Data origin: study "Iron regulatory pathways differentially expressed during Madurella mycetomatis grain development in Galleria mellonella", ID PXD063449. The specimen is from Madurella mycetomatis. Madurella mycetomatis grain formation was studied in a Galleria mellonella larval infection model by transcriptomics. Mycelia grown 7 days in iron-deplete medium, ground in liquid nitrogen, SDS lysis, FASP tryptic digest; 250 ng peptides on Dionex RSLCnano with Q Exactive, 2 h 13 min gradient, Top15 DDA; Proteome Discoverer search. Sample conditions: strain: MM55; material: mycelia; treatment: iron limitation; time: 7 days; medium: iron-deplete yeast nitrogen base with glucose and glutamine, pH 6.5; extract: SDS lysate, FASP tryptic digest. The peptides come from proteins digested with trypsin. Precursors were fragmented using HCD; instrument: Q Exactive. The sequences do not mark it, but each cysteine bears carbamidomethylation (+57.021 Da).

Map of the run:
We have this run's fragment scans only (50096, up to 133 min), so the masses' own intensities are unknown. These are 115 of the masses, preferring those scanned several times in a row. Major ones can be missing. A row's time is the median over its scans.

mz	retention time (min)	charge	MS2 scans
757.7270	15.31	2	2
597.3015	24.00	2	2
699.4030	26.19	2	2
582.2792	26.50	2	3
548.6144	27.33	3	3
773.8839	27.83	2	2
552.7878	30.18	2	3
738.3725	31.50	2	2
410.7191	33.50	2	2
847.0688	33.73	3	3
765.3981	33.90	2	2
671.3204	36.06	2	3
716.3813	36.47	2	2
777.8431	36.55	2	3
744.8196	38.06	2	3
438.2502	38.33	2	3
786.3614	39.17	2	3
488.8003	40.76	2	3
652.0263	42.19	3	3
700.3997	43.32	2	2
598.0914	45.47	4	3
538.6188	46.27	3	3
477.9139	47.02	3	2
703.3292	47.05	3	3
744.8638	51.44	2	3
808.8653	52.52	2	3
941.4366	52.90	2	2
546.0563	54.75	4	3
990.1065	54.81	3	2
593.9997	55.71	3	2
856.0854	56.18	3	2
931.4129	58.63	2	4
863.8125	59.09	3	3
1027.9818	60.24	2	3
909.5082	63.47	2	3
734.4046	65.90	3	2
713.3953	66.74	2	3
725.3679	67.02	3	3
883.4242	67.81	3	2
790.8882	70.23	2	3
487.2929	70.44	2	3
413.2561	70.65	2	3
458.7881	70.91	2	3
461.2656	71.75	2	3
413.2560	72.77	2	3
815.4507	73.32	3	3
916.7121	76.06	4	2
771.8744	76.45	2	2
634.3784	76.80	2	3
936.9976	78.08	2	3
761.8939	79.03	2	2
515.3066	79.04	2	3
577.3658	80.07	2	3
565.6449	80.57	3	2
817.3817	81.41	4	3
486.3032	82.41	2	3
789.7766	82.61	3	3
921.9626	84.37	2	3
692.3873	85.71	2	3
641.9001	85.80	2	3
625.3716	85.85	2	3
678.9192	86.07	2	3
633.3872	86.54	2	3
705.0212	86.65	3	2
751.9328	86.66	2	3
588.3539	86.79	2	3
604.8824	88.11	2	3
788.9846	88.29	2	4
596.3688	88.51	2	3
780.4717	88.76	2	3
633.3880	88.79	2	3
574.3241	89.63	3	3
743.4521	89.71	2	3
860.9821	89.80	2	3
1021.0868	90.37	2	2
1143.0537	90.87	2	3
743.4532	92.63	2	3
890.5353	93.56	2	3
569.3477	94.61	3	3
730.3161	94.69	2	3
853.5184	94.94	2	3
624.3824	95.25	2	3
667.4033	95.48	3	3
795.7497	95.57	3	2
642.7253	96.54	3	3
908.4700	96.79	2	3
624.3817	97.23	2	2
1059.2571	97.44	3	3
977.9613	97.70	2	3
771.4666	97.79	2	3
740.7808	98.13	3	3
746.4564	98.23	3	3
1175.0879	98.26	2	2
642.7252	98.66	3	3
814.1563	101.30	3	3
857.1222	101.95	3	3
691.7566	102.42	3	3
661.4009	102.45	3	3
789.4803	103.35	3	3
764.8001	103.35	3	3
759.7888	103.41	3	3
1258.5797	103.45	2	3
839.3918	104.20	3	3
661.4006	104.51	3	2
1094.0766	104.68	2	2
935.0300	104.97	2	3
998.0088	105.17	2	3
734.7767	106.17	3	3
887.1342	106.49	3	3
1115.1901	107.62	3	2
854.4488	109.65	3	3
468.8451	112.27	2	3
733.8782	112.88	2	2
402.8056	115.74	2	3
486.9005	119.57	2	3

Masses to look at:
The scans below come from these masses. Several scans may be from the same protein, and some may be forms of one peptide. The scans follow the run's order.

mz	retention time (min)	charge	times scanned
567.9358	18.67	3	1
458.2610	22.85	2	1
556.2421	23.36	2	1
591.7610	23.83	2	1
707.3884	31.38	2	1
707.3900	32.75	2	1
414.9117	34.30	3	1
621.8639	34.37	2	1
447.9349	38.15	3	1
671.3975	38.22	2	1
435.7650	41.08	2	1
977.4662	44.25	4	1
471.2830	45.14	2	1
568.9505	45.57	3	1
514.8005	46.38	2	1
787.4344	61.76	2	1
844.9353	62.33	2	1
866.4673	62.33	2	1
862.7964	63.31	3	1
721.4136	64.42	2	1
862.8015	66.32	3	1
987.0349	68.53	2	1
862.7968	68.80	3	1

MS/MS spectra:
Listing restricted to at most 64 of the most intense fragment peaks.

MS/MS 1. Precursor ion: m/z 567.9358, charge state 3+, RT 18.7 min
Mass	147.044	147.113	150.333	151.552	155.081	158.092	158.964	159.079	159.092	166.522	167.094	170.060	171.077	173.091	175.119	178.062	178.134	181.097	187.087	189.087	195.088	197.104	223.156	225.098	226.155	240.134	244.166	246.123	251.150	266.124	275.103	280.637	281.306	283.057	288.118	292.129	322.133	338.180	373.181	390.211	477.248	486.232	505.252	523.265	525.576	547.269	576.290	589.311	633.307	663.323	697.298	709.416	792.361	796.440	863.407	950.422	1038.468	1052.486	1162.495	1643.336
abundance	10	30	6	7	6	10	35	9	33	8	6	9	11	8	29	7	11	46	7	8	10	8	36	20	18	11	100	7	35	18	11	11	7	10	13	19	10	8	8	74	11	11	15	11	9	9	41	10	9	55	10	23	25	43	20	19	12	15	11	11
Fragment matches: y1-NH3+ = 158.092, W immonium = 159.092, y1+ = 175.119, b2-H2O+ = 240.134, int(AGH) = 266.124, int(SAE) = 288.118, y4-NH3+ = 373.181, y4+ = 390.211, b5-H2O+ = 505.252, b5+ = 523.265, y5+ = 576.290, b6-H2O+ = 633.307, y6+ = 663.323, y7+ = 792.361, y8+ = 863.407, y9+ = 950.422, y11-NH3+ = 1162.495
Proposed sequence: EKAGHQTSAESWGTGR (firm, 99%)
Protein: Large ribosomal subunit protein uL4 C-terminal domain-containing protein (MMYC01_208991, A0A175VVY8)

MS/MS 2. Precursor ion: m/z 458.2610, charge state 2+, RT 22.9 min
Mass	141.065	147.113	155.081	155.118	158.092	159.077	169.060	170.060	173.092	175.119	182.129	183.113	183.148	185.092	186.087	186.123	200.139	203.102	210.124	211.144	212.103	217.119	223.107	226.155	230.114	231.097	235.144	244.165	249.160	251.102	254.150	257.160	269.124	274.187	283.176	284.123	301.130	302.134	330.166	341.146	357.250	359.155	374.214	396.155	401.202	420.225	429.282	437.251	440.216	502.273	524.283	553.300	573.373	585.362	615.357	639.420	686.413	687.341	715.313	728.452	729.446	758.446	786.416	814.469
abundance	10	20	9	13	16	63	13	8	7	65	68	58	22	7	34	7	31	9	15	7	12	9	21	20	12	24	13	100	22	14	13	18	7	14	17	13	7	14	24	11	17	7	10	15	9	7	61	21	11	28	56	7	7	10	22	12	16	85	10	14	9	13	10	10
Fragment matches: b2-H2O+ = 141.065, y1+ = 147.113, b2+ = 159.077, b3-H2O+ = 212.103, y2-H2O+ = 226.155, b3+ = 230.114, y2+ = 244.165, int(ATE-H2O) = 284.123, int(ATE) = 302.134, int(TEV) = 330.166, y3+ = 357.250, int(GATE) = 359.155, int(ATEV) = 401.202, y5+ = 585.362, y6+ = 686.413, y8+ = 814.469
Proposed sequence: TGATEVLPK (firm, 99%)
Protein: Large ribosomal subunit protein uL4 C-terminal domain-containing protein (MMYC01_208991, A0A175VVY8)

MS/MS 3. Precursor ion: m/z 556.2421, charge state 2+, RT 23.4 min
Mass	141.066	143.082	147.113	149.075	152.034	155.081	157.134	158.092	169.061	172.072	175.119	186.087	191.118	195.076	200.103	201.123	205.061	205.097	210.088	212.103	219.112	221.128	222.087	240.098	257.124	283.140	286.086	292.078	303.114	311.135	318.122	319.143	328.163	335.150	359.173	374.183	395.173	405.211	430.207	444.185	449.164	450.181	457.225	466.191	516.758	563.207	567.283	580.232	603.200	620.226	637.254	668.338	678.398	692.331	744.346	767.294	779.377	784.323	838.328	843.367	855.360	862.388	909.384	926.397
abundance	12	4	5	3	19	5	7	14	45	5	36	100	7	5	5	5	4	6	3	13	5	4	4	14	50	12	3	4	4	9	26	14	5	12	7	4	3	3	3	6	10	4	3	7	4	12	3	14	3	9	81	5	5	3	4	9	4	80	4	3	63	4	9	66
Fragment matches: int(AA) = 143.082, a2+ = 158.092, b2-NH3+ = 169.061, int(GN) = 172.072, y1+ = 175.119, b2+ = 186.087, int(AF-CO) = 191.118, int(QA) = 200.103, int(FG) = 205.097, int(AF) = 219.112, b3-NH3+ = 240.098, b3+ = 257.124, int(MC) = 292.078, int(GNM) = 303.114, b4-NH3+ = 311.135, y2-NH3+ = 318.122, int(FGN) = 319.143, b4+ = 328.163, y2+ = 335.150, y3-NH3+ = 449.164, int(FGNM) = 450.181, y3+ = 466.191, y4-NH3+ = 563.207, y4+ = 580.232, y5-NH3+ = 620.226, y5+ = 637.254, y6-NH3+ = 767.294, y6+ = 784.323, y7-NH3+ = 838.328, y7+ = 855.360, y8+ = 926.397
Proposed sequence: GQAAFGNMCR (firm, 99%)
Protein: Large ribosomal subunit protein uL4 C-terminal domain-containing protein (MMYC01_208991, A0A175VVY8)

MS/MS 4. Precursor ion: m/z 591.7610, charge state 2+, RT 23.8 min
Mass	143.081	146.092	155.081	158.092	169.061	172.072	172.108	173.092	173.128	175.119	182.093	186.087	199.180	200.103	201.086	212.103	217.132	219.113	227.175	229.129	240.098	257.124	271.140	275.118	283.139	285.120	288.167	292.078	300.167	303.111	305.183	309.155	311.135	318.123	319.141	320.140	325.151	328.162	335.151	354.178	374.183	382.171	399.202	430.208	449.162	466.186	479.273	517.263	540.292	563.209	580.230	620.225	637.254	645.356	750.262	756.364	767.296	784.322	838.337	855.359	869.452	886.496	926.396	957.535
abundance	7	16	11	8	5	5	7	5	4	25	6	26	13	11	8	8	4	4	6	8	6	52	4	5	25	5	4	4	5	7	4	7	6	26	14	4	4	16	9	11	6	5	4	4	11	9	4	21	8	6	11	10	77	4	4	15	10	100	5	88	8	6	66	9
Against scan 3, the neutral mass is about 71.04 Da heavier. The peaks in common include that scan's y1+, y2+, y3+, y4+, y5+, y6+, y7+ and y8+. Moved by the same mass: that scan's b2+ to 257.124 (b3+ here), b3+ to 328.162 (b4+ here), b4+ to 399.202 (b5+ here).
Fragment matches: int(AA) = 143.081, y1-NH3+ = 158.092, int(GN) = 172.072, int(QA-CO) = 172.108, y1+ = 175.119, int(GQ) = 186.087, int(QA) = 200.103, int(AF) = 219.113, a3+ = 229.129, b3-NH3+ = 240.098, b3+ = 257.124, int(QAA) = 271.140, int(MC) = 292.078, a4+ = 300.167, int(GNM) = 303.111, b4-NH3+ = 311.135, y2-NH3+ = 318.123, int(FGN) = 319.141, b4+ = 328.162, y2+ = 335.151, b5-NH3+ = 382.171, b5+ = 399.202, y3-NH3+ = 449.162, y3+ = 466.186, y4-NH3+ = 563.209, y4+ = 580.230, y5-NH3+ = 620.225, y5+ = 637.254, y6-NH3+ = 767.296, y6+ = 784.322, y7-NH3+ = 838.337, y7+ = 855.359, y8+ = 926.396
Proposed sequence: AGQAAFGNMCR (firm, 99%)
Protein: Large ribosomal subunit protein uL4 C-terminal domain-containing protein (MMYC01_208991, A0A175VVY8)

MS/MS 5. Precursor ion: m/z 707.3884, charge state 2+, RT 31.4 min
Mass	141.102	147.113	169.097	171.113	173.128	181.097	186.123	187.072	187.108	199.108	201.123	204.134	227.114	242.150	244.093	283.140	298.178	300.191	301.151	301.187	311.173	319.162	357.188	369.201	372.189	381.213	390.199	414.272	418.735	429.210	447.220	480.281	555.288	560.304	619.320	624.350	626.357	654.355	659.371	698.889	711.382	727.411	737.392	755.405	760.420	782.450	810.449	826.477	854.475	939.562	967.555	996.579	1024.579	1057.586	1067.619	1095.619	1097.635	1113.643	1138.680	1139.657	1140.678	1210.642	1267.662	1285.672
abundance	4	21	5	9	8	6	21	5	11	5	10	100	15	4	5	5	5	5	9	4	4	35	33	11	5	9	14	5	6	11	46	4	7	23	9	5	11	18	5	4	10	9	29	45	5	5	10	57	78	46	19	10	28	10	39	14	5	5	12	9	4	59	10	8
Fragment matches: y1+ = 147.113, int(IG) = 171.113, int(TV-CO) = 173.128, int(PT-H2O) = 181.097, y2-H2O+ = 186.123, int(AD) = 187.072, y2-NH3+ = 187.108, int(PT) = 199.108, int(TV) = 201.123, y2+ = 204.134, int(IGA) = 242.150, int(GAD) = 244.093, int(PTV) = 298.178, int(VTV) = 300.191, y3-H2O+ = 301.151, y3+ = 319.162, b3+ = 357.188, b7-H2O++ = 369.201, y4-H2O+ = 372.189, y4+ = 390.199, b8-H2O++ = 418.735, y5-H2O+ = 429.210, y5+ = 447.220, b5+ = 555.288, y6+ = 560.304, b6+ = 654.355, y7+ = 659.371, a7+ = 727.411, b7-H2O+ = 737.392, b7+ = 755.405, y8+ = 760.420, a8+ = 826.477, b8+ = 854.475, a9+ = 939.562, b9+ = 967.555, a10+ = 996.579, b10+ = 1024.579, y11+ = 1057.586, a11+ = 1067.619, b11+ = 1095.619, b12+ = 1210.642, b13+ = 1267.662
Proposed sequence: (ac)-ASRPTVTVIGADGK (firm, 99%)
Protein: Large ribosomal subunit protein uL4 C-terminal domain-containing protein (MMYC01_208991, A0A175VVY8)

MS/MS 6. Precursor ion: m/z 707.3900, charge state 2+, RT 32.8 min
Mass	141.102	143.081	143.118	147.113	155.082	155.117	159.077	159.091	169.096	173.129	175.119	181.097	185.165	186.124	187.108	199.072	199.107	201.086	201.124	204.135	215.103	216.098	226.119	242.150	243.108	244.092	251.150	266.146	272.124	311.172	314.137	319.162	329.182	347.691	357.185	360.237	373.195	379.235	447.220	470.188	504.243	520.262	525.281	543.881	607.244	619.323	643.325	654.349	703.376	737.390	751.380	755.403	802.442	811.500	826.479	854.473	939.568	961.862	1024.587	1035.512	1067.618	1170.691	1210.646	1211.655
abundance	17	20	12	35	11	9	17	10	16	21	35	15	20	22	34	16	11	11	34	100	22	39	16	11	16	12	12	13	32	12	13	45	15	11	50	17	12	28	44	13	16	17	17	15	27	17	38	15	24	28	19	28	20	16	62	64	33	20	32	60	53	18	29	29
Same precursor as scan 5. Recurring here: that scan's b7+, b8+, b10+, b12+, y1+, y2+, y3+ and y5+.
Fragment matches: y1+ = 147.113, y2-H2O+ = 186.124, y2-NH3+ = 187.108, b2+ = 201.086, y2+ = 204.135, int(IGA) = 242.150, int(GAD) = 244.092, y3+ = 319.162, b3+ = 357.185, y5+ = 447.220, b6+ = 654.349, b7-H2O+ = 737.390, b7+ = 755.403, a8+ = 826.479, b8+ = 854.473, b10+ = 1024.587, b12+ = 1210.646, b12+ isotope = 1211.655
Proposed sequence: (ac)-ASRPTVTVIGADGK (firm, 99%)
Protein: Large ribosomal subunit protein uL4 C-terminal domain-containing protein (MMYC01_208991, A0A175VVY8)

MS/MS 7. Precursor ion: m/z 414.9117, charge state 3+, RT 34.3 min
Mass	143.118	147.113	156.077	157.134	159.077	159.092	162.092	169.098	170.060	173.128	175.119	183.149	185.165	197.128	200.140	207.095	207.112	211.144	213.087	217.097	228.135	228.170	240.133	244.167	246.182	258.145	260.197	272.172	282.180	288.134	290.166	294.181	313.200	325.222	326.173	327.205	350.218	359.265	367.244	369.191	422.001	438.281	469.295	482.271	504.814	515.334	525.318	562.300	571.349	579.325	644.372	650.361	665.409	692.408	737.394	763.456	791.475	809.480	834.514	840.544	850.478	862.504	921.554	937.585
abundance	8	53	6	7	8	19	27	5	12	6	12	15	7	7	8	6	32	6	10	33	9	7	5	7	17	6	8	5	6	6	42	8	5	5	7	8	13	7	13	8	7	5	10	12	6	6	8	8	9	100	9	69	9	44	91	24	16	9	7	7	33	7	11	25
Fragment matches: y1+ = 147.113, a2+ = 207.112, b2-H2O+ = 217.097, y2-H2O+ = 228.170, y2+ = 246.182, int(API) = 282.180, b3-H2O+ = 288.134, y8+++ = 313.200, int(PDI) = 326.173, y3+ = 359.265, int(PIR) = 367.244, int(RPD) = 369.191, int(APIR) = 438.281, y8++ = 469.295, int(IRPD) = 482.271, y9++ = 504.814, y5+ = 571.349, int(PIRPD) = 579.325, int(PIRPDI) = 692.408, y8+ = 937.585
Proposed sequence: FSAPIRPDIVK (firm, 99%)
Protein: Large ribosomal subunit protein uL4 C-terminal domain-containing protein (MMYC01_208991, A0A175VVY8)

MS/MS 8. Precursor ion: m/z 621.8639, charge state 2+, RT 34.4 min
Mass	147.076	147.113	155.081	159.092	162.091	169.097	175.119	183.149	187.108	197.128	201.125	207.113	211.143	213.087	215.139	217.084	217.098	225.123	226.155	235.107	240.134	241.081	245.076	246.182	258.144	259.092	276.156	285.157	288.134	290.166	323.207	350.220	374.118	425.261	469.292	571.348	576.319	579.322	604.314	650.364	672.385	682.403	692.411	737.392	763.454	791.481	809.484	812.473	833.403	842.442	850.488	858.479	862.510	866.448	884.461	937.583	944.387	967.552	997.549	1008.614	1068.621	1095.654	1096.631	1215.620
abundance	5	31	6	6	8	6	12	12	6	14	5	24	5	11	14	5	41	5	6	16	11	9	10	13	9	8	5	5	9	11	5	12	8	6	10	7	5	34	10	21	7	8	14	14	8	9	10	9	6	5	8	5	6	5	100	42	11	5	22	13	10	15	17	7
The same neutral mass as scan 7, at another charge and at about the same time. The peaks in common include that scan's y1+, y2+, y5+, y8+ and y8++.
Fragment matches: y1+ = 147.113, int(AP) = 169.097, int(PI-CO) = 183.149, a2+ = 207.113, int(PI) = 211.143, int(PD) = 213.087, b2-H2O+ = 217.098, b2+ = 235.107, y2+ = 246.182, b3-H2O+ = 288.134, y8++ = 469.292, y5+ = 571.348, int(PIRPD) = 579.322, b6+ = 672.385, int(PIRPDI) = 692.411, b8-H2O+ = 866.448, b8+ = 884.461, y8+ = 937.583, b9+ = 997.549, y9+ = 1008.614, a10+ = 1068.621, y10+ = 1095.654, b10+ = 1096.631
Proposed sequence: FSAPIRPDIVK (firm, 99%)
Protein: Large ribosomal subunit protein uL4 C-terminal domain-containing protein (MMYC01_208991, A0A175VVY8)

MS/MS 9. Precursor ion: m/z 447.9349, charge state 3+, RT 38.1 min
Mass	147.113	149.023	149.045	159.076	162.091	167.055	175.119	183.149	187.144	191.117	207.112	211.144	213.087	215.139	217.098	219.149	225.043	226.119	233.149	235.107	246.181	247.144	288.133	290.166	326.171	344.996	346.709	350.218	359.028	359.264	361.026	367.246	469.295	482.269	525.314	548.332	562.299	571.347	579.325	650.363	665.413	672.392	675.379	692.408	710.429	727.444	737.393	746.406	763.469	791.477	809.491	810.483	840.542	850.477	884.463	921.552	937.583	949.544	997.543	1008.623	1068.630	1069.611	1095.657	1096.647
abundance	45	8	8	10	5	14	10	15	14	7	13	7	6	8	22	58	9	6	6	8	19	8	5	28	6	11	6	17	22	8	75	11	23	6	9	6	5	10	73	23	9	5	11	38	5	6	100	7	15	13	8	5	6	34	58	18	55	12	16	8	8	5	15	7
Compared with scan 7, this peptide measures about 99.07 Da heavier. Shared peaks include scan 7's y1+, y2+, y3+, y5+, y8+ and y8++.
Fragment matches: y1+ = 147.113, a2+ = 219.149, y2+ = 246.181, b2+ = 247.144, int(PDI) = 326.171, y3+ = 359.264, int(PIR) = 367.246, y8++ = 469.295, int(IRPD) = 482.269, y10++ = 548.332, y5+ = 571.347, int(PIRPD) = 579.325, int(PIRPDI) = 692.408, y6-NH3+ = 710.429, y6+ = 727.444, y7+ = 840.542, y8+ = 937.583, y9+ = 1008.623, y10+ = 1095.657
Proposed sequence: VFSAPIRPDIVK (firm, 99%)
Protein: Large ribosomal subunit protein uL4 C-terminal domain-containing protein (MMYC01_208991, A0A175VVY8)

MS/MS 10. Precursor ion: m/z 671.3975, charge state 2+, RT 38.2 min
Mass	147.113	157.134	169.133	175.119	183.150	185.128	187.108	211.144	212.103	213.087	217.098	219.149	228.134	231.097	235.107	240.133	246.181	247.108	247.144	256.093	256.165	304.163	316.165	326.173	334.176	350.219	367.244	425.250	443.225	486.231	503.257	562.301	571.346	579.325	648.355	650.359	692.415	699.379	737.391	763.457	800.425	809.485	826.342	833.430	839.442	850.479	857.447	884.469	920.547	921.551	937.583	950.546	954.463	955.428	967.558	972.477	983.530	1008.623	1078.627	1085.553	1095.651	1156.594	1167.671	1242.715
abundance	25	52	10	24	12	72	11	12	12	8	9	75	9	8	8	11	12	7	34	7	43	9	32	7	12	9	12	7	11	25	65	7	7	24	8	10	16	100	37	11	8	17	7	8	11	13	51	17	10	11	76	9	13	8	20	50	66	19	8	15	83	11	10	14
The same neutral mass as scan 9, in a different charge state and at about the same time. Recurring here: scan 9's b2+, y1+, y2+, y5+, y8+, y9+ and y10+.
Fragment matches: y1+ = 147.113, a2+ = 219.149, y2+ = 246.181, b2+ = 247.144, b3-H2O+ = 316.165, int(PDI) = 326.173, b3+ = 334.176, int(PIR) = 367.244, y5+ = 571.346, int(PIRPD) = 579.325, y8+ = 937.583, b9+ = 983.530, y9+ = 1008.623, y10-NH3+ = 1078.627, y10+ = 1095.651, y11+ = 1242.715
Proposed sequence: VFSAPIRPDIVK (firm, 99%)
Protein: Large ribosomal subunit protein uL4 C-terminal domain-containing protein (MMYC01_208991, A0A175VVY8)

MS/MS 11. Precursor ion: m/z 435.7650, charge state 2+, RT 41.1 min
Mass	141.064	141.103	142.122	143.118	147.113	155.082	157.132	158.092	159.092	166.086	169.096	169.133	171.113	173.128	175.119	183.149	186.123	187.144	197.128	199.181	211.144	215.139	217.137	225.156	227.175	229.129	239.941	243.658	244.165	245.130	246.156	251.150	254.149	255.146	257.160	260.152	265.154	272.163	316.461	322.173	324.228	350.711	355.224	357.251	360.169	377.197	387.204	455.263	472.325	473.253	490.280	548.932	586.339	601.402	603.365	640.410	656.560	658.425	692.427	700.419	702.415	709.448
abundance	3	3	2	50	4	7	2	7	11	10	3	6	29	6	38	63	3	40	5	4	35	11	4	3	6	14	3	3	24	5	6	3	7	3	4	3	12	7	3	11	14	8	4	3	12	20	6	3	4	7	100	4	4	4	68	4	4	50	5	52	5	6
Fragment matches: a2+ = 143.118, y1-NH3+ = 158.092, int(VP-CO) = 169.133, b2+ = 171.113, y1+ = 175.119, int(PL-CO) = 183.149, int(VP) = 197.128, int(LL-CO) = 199.181, int(PL) = 211.144, int(LM-CO) = 217.137, int(LL) = 227.175, y2-NH3+ = 229.129, int(LM) = 245.130, y2+ = 246.156, int(PLL) = 324.228, y6++ = 350.711, y3-NH3+ = 360.169, y3+ = 377.197, y4-NH3+ = 473.253, y4+ = 490.280, y5-NH3+ = 586.339, y5+ = 603.365, y6+ = 700.419
Proposed sequence: AVPLLMAR (firm, 99%)
Protein: Large ribosomal subunit protein uL4 C-terminal domain-containing protein (MMYC01_208991, A0A175VVY8)

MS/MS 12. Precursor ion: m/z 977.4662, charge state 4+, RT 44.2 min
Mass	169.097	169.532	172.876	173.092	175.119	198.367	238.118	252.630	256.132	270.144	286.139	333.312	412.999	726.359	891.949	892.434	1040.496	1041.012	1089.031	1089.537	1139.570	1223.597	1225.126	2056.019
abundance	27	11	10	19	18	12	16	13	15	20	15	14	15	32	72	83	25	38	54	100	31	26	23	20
Fragment matches: a2+ = 173.092, y1+ = 175.119, int(ATP) = 270.144, int(TPS) = 286.139, y19+++ = 726.359, y15++ = 891.949, y18++ = 1040.496, y19++ = 1089.031, y19++ isotope = 1089.537, y20++ = 1139.570, y22++ = 1223.597
Proposed sequence: AEGSSQATPSTSTPSAPATPPAEPPSEHTDREVAEFLR with an M+1 precursor (tentative, 60%)
Protein: Early meiotic induction protein 1 (MMYC01_202035, A0A175WFF8), if the peptide is right

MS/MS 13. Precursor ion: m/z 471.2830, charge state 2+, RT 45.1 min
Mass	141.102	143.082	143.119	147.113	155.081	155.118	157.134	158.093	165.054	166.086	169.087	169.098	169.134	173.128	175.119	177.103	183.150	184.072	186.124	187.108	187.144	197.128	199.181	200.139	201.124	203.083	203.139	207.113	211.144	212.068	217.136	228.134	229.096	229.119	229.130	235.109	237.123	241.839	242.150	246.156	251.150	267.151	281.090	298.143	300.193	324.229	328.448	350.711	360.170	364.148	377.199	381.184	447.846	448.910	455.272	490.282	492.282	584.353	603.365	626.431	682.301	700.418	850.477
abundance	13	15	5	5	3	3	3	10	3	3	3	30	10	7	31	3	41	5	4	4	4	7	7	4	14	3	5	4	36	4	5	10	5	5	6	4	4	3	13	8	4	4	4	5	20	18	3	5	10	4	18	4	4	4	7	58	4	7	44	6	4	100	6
Compared with scan 11, the neutral mass is about 71.04 Da heavier. The peaks in common include that scan's y1+, y2+, y3+, y4+, y5+, y6+ and y6++. Moved by the same mass: that scan's b2+ to 242.150 (b3+ here).
Fragment matches: b2+ = 143.082, y1-NH3+ = 158.093, int(VP-CO) = 169.134, y1+ = 175.119, int(PL-CO) = 183.150, int(VP) = 197.128, int(MA) = 203.083, int(PL) = 211.144, y2-NH3+ = 229.130, b3+ = 242.150, y2+ = 246.156, int(PLL) = 324.229, y6++ = 350.711, y3-NH3+ = 360.170, y3+ = 377.199, int(PLLM) = 455.272, y4+ = 490.282, y5+ = 603.365, y6+ = 700.418
Proposed sequence: AAVPLLMAR (firm, 99%)
Protein: Large ribosomal subunit protein uL4 C-terminal domain-containing protein (MMYC01_208991, A0A175VVY8)

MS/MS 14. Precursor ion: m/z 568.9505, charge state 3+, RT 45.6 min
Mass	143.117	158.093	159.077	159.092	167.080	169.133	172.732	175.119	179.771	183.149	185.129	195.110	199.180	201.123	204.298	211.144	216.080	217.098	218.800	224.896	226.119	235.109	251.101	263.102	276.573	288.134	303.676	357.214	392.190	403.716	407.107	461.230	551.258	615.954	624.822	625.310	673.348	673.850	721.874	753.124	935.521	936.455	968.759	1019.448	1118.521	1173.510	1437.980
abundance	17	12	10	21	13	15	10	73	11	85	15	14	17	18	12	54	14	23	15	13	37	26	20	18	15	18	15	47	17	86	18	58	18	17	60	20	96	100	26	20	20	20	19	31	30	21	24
Fragment matches: y1-NH3+ = 158.093, y1+ = 175.119, a2+ = 235.109, b2+ = 263.102, y4++ = 303.676, y6++ = 403.716, y7++ = 461.230, y10++ = 624.822, y11++ = 673.348, y11++ isotope = 673.850, y12++ = 721.874, y8-NH3+ = 1019.448, y9-NH3+ = 1118.521
Proposed sequence: FDPPIVDDAEFQRR (firm, 99%)
Protein: Early meiotic induction protein 1 (MMYC01_202035, A0A175WFF8)

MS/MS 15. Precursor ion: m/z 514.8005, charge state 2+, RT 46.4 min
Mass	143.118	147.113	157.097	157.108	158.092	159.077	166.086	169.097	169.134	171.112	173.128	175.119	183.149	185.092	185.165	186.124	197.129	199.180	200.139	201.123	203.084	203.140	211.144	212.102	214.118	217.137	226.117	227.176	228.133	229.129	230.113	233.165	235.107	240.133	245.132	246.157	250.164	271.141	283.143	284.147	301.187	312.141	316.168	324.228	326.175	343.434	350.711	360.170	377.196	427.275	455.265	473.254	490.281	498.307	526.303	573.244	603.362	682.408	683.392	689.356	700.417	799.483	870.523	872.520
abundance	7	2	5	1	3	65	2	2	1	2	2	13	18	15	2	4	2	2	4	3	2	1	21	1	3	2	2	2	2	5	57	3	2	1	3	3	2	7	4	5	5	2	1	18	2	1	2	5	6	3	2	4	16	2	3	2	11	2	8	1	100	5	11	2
Against scan 13, this peptide measures about 87.04 Da heavier. Shared peaks include scan 13's y1+, y2+, y3+, y4+, y5+, y6+ and y6++. Shifted by that mass: that scan's b2+ to 230.113 (b3+ here).
Fragment matches: int(AV-CO) = 143.118, y1-H2O+ = 157.108, y1-NH3+ = 158.092, b2+ = 159.077, int(VP-CO) = 169.134, int(AV) = 171.112, y1+ = 175.119, int(PL-CO) = 183.149, int(VP) = 197.129, int(LL-CO) = 199.180, int(MA) = 203.084, int(PL) = 211.144, b3-H2O+ = 212.102, int(LM-CO) = 217.137, int(LL) = 227.176, y2-NH3+ = 229.129, b3+ = 230.113, int(LM) = 245.132, y2+ = 246.157, int(LMA) = 316.168, int(PLL) = 324.228, y6++ = 350.711, y3-NH3+ = 360.170, y3+ = 377.196, int(PLLM) = 455.265, y4-NH3+ = 473.254, y4+ = 490.281, int(PLLMA) = 526.303, y5+ = 603.362, y6-NH3+ = 683.392, y6+ = 700.417, y7+ = 799.483, y8+ = 870.523
Proposed sequence: SAAVPLLMAR (firm, 99%)
Protein: Large ribosomal subunit protein uL4 C-terminal domain-containing protein (MMYC01_208991, A0A175VVY8)

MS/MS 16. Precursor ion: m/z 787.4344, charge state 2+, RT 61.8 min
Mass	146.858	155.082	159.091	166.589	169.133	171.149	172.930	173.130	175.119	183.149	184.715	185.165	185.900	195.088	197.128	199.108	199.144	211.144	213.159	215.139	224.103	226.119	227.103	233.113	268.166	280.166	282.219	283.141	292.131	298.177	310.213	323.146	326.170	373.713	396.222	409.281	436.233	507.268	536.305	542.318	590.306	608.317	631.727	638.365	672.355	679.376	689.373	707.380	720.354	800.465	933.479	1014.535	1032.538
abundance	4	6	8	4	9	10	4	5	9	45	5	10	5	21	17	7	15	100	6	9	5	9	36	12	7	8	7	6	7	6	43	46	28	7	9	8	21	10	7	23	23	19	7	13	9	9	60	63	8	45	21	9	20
Fragment matches: b2+ = 195.088, y2+ = 233.113, int(TVP-H2O) = 280.166, int(TVP) = 298.177, int(VPL) = 310.213, b3+ = 323.146, int(VPE) = 326.170, int(VPLV) = 409.281, b4+ = 436.233, b5+ = 507.268, int(PEVPL) = 536.305, y5+ = 542.318, b6-H2O+ = 590.306, b6+ = 608.317, b7-H2O+ = 689.373, b7+ = 707.380, b9+ = 933.479, b10-H2O+ = 1014.535, b10+ = 1032.538
Proposed sequence: GHQIATVPEVPLVVD (firm, 99%)
Protein: Large ribosomal subunit protein uL4 C-terminal domain-containing protein (MMYC01_208991, A0A175VVY8)

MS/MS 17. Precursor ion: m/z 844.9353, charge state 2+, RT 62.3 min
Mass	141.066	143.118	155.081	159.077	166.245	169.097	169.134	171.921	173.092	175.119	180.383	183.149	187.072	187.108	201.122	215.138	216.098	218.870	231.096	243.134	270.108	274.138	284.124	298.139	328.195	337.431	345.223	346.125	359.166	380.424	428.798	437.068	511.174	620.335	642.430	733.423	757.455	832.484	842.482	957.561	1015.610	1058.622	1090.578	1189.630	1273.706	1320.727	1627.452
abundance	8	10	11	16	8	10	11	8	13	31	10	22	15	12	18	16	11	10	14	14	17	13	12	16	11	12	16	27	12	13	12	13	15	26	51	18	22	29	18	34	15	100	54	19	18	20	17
Fragment matches: -
Proposed sequence: no peptide assigned

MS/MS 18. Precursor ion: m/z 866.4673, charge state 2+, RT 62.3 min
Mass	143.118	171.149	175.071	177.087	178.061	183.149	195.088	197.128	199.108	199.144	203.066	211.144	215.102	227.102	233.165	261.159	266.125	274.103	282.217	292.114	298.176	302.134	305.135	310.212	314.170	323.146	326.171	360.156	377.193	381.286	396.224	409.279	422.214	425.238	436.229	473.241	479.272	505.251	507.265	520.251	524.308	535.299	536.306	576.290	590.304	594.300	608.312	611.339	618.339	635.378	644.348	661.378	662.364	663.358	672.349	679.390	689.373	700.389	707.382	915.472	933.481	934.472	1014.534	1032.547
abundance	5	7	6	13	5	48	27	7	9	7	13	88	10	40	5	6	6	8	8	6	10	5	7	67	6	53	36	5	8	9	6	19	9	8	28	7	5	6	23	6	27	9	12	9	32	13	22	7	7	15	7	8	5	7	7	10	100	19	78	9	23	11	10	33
Compared with scan 16, this peptide measures about 158.07 Da heavier. Recurring here: that scan's b2+, b3+, b4+, b5+, b6+, b7+, b9+ and b10+. Moved by the same mass: scan 16's y5+ to 700.389 (y7+ here).
Fragment matches: int(VV-CO) = 171.149, int(DS-CO) = 175.071, y2+ = 177.087, int(PL-CO) = 183.149, b2+ = 195.088, int(VP) = 197.128, int(PE-CO) = 199.108, int(VV) = 199.144, int(DS) = 203.066, int(PL) = 211.144, int(VD) = 215.102, int(PE) = 227.102, int(HQ) = 266.125, y3-H2O+ = 274.103, y3+ = 292.114, int(TVP) = 298.176, int(VDS) = 302.134, b3-H2O+ = 305.135, int(VPL) = 310.212, int(VVD) = 314.170, b3+ = 323.146, int(VPE) = 326.171, int(VPLV) = 409.279, int(VPEV) = 425.238, b4+ = 436.229, a5+ = 479.272, b5+ = 507.265, int(PLVVD) = 524.308, int(PEVPL) = 536.306, b6-H2O+ = 590.304, b6+ = 608.312, int(PLVVDS) = 611.339, int(PEVPLV) = 635.378, a7+ = 679.390, b7-H2O+ = 689.373, y7+ = 700.389, b7+ = 707.382, b9-H2O+ = 915.472, b9+ = 933.481, b10-H2O+ = 1014.534, b10+ = 1032.547
Proposed sequence: GHQIATVPEVPLVVDSA (firm, 99%)
Protein: Large ribosomal subunit protein uL4 C-terminal domain-containing protein (MMYC01_208991, A0A175VVY8)

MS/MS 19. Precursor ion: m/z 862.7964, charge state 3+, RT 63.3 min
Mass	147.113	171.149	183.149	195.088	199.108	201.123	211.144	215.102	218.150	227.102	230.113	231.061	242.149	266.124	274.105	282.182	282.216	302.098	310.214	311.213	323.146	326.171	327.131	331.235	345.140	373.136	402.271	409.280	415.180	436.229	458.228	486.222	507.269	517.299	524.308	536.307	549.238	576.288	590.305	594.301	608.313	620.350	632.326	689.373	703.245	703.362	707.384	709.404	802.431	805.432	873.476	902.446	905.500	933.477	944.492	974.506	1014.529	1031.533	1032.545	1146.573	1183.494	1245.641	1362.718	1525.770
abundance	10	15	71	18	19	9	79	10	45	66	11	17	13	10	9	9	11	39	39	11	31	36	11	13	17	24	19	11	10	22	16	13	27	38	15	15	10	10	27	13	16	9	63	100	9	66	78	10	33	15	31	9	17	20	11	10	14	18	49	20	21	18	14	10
Relative to scan 18, this peptide measures about 854.45 Da heavier. The peaks in common include scan 18's b2+, b3+, b4+, b5+, b6+, b7+, b9+ and b10+. Moved by the same mass: that scan's y2+ to 1031.533 (y11+ here), y3+ to 1146.573 (y12+ here).
Fragment matches: y1+ = 147.113, int(PL-CO) = 183.149, b2+ = 195.088, int(PE-CO) = 199.108, y2-NH3+ = 201.123, int(PL) = 211.144, int(VD) = 215.102, y2+ = 218.150, int(PE) = 227.102, int(SAA) = 230.113, int(N(deam)D) = 231.061, int(QI) = 242.149, int(HQ) = 266.124, int(DSA) = 274.105, int(AN(deam)D) = 302.098, int(VPL) = 310.214, b3+ = 323.146, int(VPE) = 326.171, y3+ = 331.235, int(DSAA) = 345.140, int(AN(deam)DA) = 373.136, y4+ = 402.271, int(VPLV) = 409.280, int(N(deam)DAI) = 415.180, b4+ = 436.229, b5+ = 507.269, y5+ = 517.299, int(PLVVD) = 524.308, int(PEVPL) = 536.307, b6-H2O+ = 590.305, b6+ = 608.313, y6+ = 632.326, b7-H2O+ = 689.373, y7+ = 703.362, b7+ = 707.384, y8+ = 802.431, y9+ = 873.476, b9+ = 933.477, b10-H2O+ = 1014.529, y11+ = 1031.533, b10+ = 1032.545, y12+ = 1146.573, y13+ = 1245.641
Proposed sequence: GHQIATVPEVPLVVDSAAVAN(deam)DAIAK (firm, 99%)
Protein: Large ribosomal subunit protein uL4 C-terminal domain-containing protein (MMYC01_208991, A0A175VVY8)

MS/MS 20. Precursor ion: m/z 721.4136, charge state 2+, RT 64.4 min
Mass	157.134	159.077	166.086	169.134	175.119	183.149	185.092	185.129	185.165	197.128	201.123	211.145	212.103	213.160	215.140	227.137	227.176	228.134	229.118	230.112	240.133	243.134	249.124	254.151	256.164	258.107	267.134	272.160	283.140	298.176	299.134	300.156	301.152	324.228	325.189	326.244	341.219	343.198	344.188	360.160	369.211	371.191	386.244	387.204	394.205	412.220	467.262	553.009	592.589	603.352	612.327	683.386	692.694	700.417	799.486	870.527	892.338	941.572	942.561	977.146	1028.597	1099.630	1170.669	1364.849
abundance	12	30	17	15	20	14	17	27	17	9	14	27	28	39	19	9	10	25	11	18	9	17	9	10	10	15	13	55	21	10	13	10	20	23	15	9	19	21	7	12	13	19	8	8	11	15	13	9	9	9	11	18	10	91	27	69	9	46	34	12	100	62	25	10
Relative to scan 15, this peptide measures about 413.23 Da heavier. Recurring here: that scan's b2+, y1+, y6+, y7+ and y8+.
Fragment matches: int(AL-CO) = 157.134, b2+ = 159.077, int(VP-CO) = 169.134, y1+ = 175.119, int(PL-CO) = 183.149, int(AL) = 185.129, int(VP) = 197.128, int(PL) = 211.145, int(AAS-H2O) = 212.103, int(LL) = 227.176, int(AAS) = 230.112, b3-H2O+ = 254.151, int(ALA) = 256.164, b3+ = 272.160, int(AASA) = 301.152, int(PLL) = 324.228, b4-H2O+ = 325.189, b4+ = 343.198, y6-NH3+ = 683.386, y6+ = 700.417, y7+ = 799.486, y8+ = 870.527, y10+ = 1028.597, y11+ = 1099.630, y12+ = 1170.669
Proposed sequence: SALAASAAVPLLMAR (firm, 99%)
Protein: Large ribosomal subunit protein uL4 C-terminal domain-containing protein (MMYC01_208991, A0A175VVY8)

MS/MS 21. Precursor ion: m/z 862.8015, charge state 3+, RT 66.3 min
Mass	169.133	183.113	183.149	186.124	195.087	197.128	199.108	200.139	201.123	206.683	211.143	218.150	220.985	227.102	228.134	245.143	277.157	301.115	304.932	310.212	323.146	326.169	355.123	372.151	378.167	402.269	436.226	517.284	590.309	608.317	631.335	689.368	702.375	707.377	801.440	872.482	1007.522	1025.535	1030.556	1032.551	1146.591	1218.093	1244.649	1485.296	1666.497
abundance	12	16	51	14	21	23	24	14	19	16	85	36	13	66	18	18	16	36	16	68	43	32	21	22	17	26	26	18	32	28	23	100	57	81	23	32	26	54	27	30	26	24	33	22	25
Fragment matches: int(VP-CO) = 169.133, int(PL-CO) = 183.149, b2+ = 195.087, int(VP) = 197.128, int(PE-CO) = 199.108, y2-H2O+ = 200.139, y2-NH3+ = 201.123, int(PL) = 211.143, y2+ = 218.150, int(PE) = 227.102, int(AND) = 301.115, int(VPL) = 310.212, b3+ = 323.146, int(VPE) = 326.169, int(ANDA) = 372.151, y4+ = 402.269, b4+ = 436.226, b6-H2O+ = 590.309, b6+ = 608.317, y6+ = 631.335, b7-H2O+ = 689.368, y7+ = 702.375, b7+ = 707.377, y8+ = 801.440, y9+ = 872.482, y11+ = 1030.556, b10+ = 1032.551, y13+ = 1244.649
Proposed sequence: GHQIATVPEVPLVVDSAAVANDAIAK with an M+1 precursor (firm, 99%)
Protein: Large ribosomal subunit protein uL4 C-terminal domain-containing protein (MMYC01_208991, A0A175VVY8)

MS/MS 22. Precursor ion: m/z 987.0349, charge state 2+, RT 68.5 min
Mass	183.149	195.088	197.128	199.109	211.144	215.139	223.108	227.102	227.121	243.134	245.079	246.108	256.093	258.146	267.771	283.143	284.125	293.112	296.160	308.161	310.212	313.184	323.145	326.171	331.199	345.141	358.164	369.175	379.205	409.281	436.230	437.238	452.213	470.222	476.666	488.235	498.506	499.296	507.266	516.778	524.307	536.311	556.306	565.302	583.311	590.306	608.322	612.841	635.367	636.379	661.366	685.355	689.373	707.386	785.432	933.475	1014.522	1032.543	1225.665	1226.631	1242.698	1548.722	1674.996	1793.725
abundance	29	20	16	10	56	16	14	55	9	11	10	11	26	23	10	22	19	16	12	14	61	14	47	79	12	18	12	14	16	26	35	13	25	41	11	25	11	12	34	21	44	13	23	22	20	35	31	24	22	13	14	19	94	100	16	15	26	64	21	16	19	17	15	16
Relative to scan 18, the neutral mass is about 241.14 Da heavier. Shared peaks include that scan's b2+, b3+, b4+, b5+, b6+, b7+, b9+ and b10+.
Fragment matches: b2+ = 195.088, int(VPE-H2O) = 308.161, int(VPL) = 310.212, y4-H2O+ = 313.184, b3+ = 323.145, int(VPE) = 326.171, y4+ = 331.199, int(DSAA) = 345.141, int(VPLV) = 409.281, b4+ = 436.230, b5+ = 507.266, b10++ = 516.778, int(PLVVD) = 524.307, int(PEVPL) = 536.311, b11-H2O++ = 556.306, b11++ = 565.302, b6-H2O+ = 590.306, b6+ = 608.322, b12-H2O++ = 612.841, b7-H2O+ = 689.373, b7+ = 707.386, b9+ = 933.475, b10-H2O+ = 1014.522, b10+ = 1032.543, b12-NH3+ = 1225.665, b12+ = 1242.698
Proposed sequence: GHQIATVPEVPLVVDSAAVA (firm, 99%)
Protein: Large ribosomal subunit protein uL4 C-terminal domain-containing protein (MMYC01_208991, A0A175VVY8)

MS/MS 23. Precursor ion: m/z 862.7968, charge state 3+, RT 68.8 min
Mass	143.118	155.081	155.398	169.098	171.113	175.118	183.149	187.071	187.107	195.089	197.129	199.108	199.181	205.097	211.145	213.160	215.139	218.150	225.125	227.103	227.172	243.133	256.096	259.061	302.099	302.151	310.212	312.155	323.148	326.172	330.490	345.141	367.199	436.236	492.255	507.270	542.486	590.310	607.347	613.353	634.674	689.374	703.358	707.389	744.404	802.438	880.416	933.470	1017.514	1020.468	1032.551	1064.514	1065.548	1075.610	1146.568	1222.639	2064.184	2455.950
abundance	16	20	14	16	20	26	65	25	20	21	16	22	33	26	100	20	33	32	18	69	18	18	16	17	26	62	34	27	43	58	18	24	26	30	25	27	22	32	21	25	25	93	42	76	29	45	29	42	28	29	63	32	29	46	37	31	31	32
The same precursor as scan 19, but 5 min later. The peaks in common include that scan's b5+, b7+, b9+, b10+, y2+, y7+, y8+ and y12+.
Fragment matches: b2+ = 195.089, y2+ = 218.150, int(AN(deam)D) = 302.099, int(VPL) = 310.212, b3+ = 323.148, int(VPE) = 326.172, int(DSAA) = 345.141, b4+ = 436.236, b5+ = 507.270, b6-H2O+ = 590.310, b7-H2O+ = 689.374, y7+ = 703.358, b7+ = 707.389, y8+ = 802.438, b9+ = 933.470, b10+ = 1032.551, y12+ = 1146.568
Proposed sequence: GHQIATVPEVPLVVDSAAVAN(deam)DAIAK (fair, 80%)
Protein: Large ribosomal subunit protein uL4 C-terminal domain-containing protein (MMYC01_208991, A0A175VVY8), if the peptide is right

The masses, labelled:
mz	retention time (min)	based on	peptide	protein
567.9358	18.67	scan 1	EKAGHQTSAESWGTGR	Large ribosomal subunit protein uL4 C-terminal domain-containing protein (A0A175VVY8)
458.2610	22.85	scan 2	TGATEVLPK	Large ribosomal subunit protein uL4 C-terminal domain-containing protein (A0A175VVY8)
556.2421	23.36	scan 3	GQAAFGNMCR	Large ribosomal subunit protein uL4 C-terminal domain-containing protein (A0A175VVY8)
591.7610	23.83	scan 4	AGQAAFGNMCR	Large ribosomal subunit protein uL4 C-terminal domain-containing protein (A0A175VVY8)
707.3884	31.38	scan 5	(ac)-ASRPTVTVIGADGK	Large ribosomal subunit protein uL4 C-terminal domain-containing protein (A0A175VVY8)
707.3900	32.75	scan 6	(ac)-ASRPTVTVIGADGK	Large ribosomal subunit protein uL4 C-terminal domain-containing protein (A0A175VVY8)
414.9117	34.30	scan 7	FSAPIRPDIVK	Large ribosomal subunit protein uL4 C-terminal domain-containing protein (A0A175VVY8)
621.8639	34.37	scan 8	FSAPIRPDIVK	Large ribosomal subunit protein uL4 C-terminal domain-containing protein (A0A175VVY8)
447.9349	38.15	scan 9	VFSAPIRPDIVK	Large ribosomal subunit protein uL4 C-terminal domain-containing protein (A0A175VVY8)
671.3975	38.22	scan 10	VFSAPIRPDIVK	Large ribosomal subunit protein uL4 C-terminal domain-containing protein (A0A175VVY8)
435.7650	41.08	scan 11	AVPLLMAR	Large ribosomal subunit protein uL4 C-terminal domain-containing protein (A0A175VVY8)
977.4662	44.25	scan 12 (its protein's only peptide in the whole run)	AEGSSQATPSTSTPSAPATPPAEPPSEHTDREVAEFLR with an M+1 precursor (uncertain)	Early meiotic induction protein 1 (A0A175WFF8), if the peptide is right (rests on one peptide)
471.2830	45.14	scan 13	AAVPLLMAR	Large ribosomal subunit protein uL4 C-terminal domain-containing protein (A0A175VVY8)
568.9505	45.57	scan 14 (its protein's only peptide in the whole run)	FDPPIVDDAEFQRR	Early meiotic induction protein 1 (A0A175WFF8) (rests on one peptide)
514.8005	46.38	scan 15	SAAVPLLMAR	Large ribosomal subunit protein uL4 C-terminal domain-containing protein (A0A175VVY8)
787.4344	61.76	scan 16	GHQIATVPEVPLVVD	Large ribosomal subunit protein uL4 C-terminal domain-containing protein (A0A175VVY8)
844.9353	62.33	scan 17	unknown	-
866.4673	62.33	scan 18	GHQIATVPEVPLVVDSA	Large ribosomal subunit protein uL4 C-terminal domain-containing protein (A0A175VVY8)
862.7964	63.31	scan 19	GHQIATVPEVPLVVDSAAVAN(deam)DAIAK	Large ribosomal subunit protein uL4 C-terminal domain-containing protein (A0A175VVY8)
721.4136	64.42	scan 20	SALAASAAVPLLMAR	Large ribosomal subunit protein uL4 C-terminal domain-containing protein (A0A175VVY8)
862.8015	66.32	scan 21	GHQIATVPEVPLVVDSAAVANDAIAK with an M+1 precursor	Large ribosomal subunit protein uL4 C-terminal domain-containing protein (A0A175VVY8)
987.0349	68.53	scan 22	GHQIATVPEVPLVVDSAAVA	Large ribosomal subunit protein uL4 C-terminal domain-containing protein (A0A175VVY8)
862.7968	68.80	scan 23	GHQIATVPEVPLVVDSAAVAN(deam)DAIAK (uncertain)	Large ribosomal subunit protein uL4 C-terminal domain-containing protein (A0A175VVY8), if the peptide is right

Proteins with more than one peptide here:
- Scans 1, 2, 3, 4, 5, 6, 7, 8, 9, 10, 11, 13, 15, 16, 18, 19, 20, 21 and 22: 15 peptides of Large ribosomal subunit protein uL4 C-terminal domain-containing protein (MMYC01_208991, A0A175VVY8). These scans cover residues 2-15, 17-37, 55-70, 86-96 and 125-165 of its 364 residues. Scan 23 may belong here too.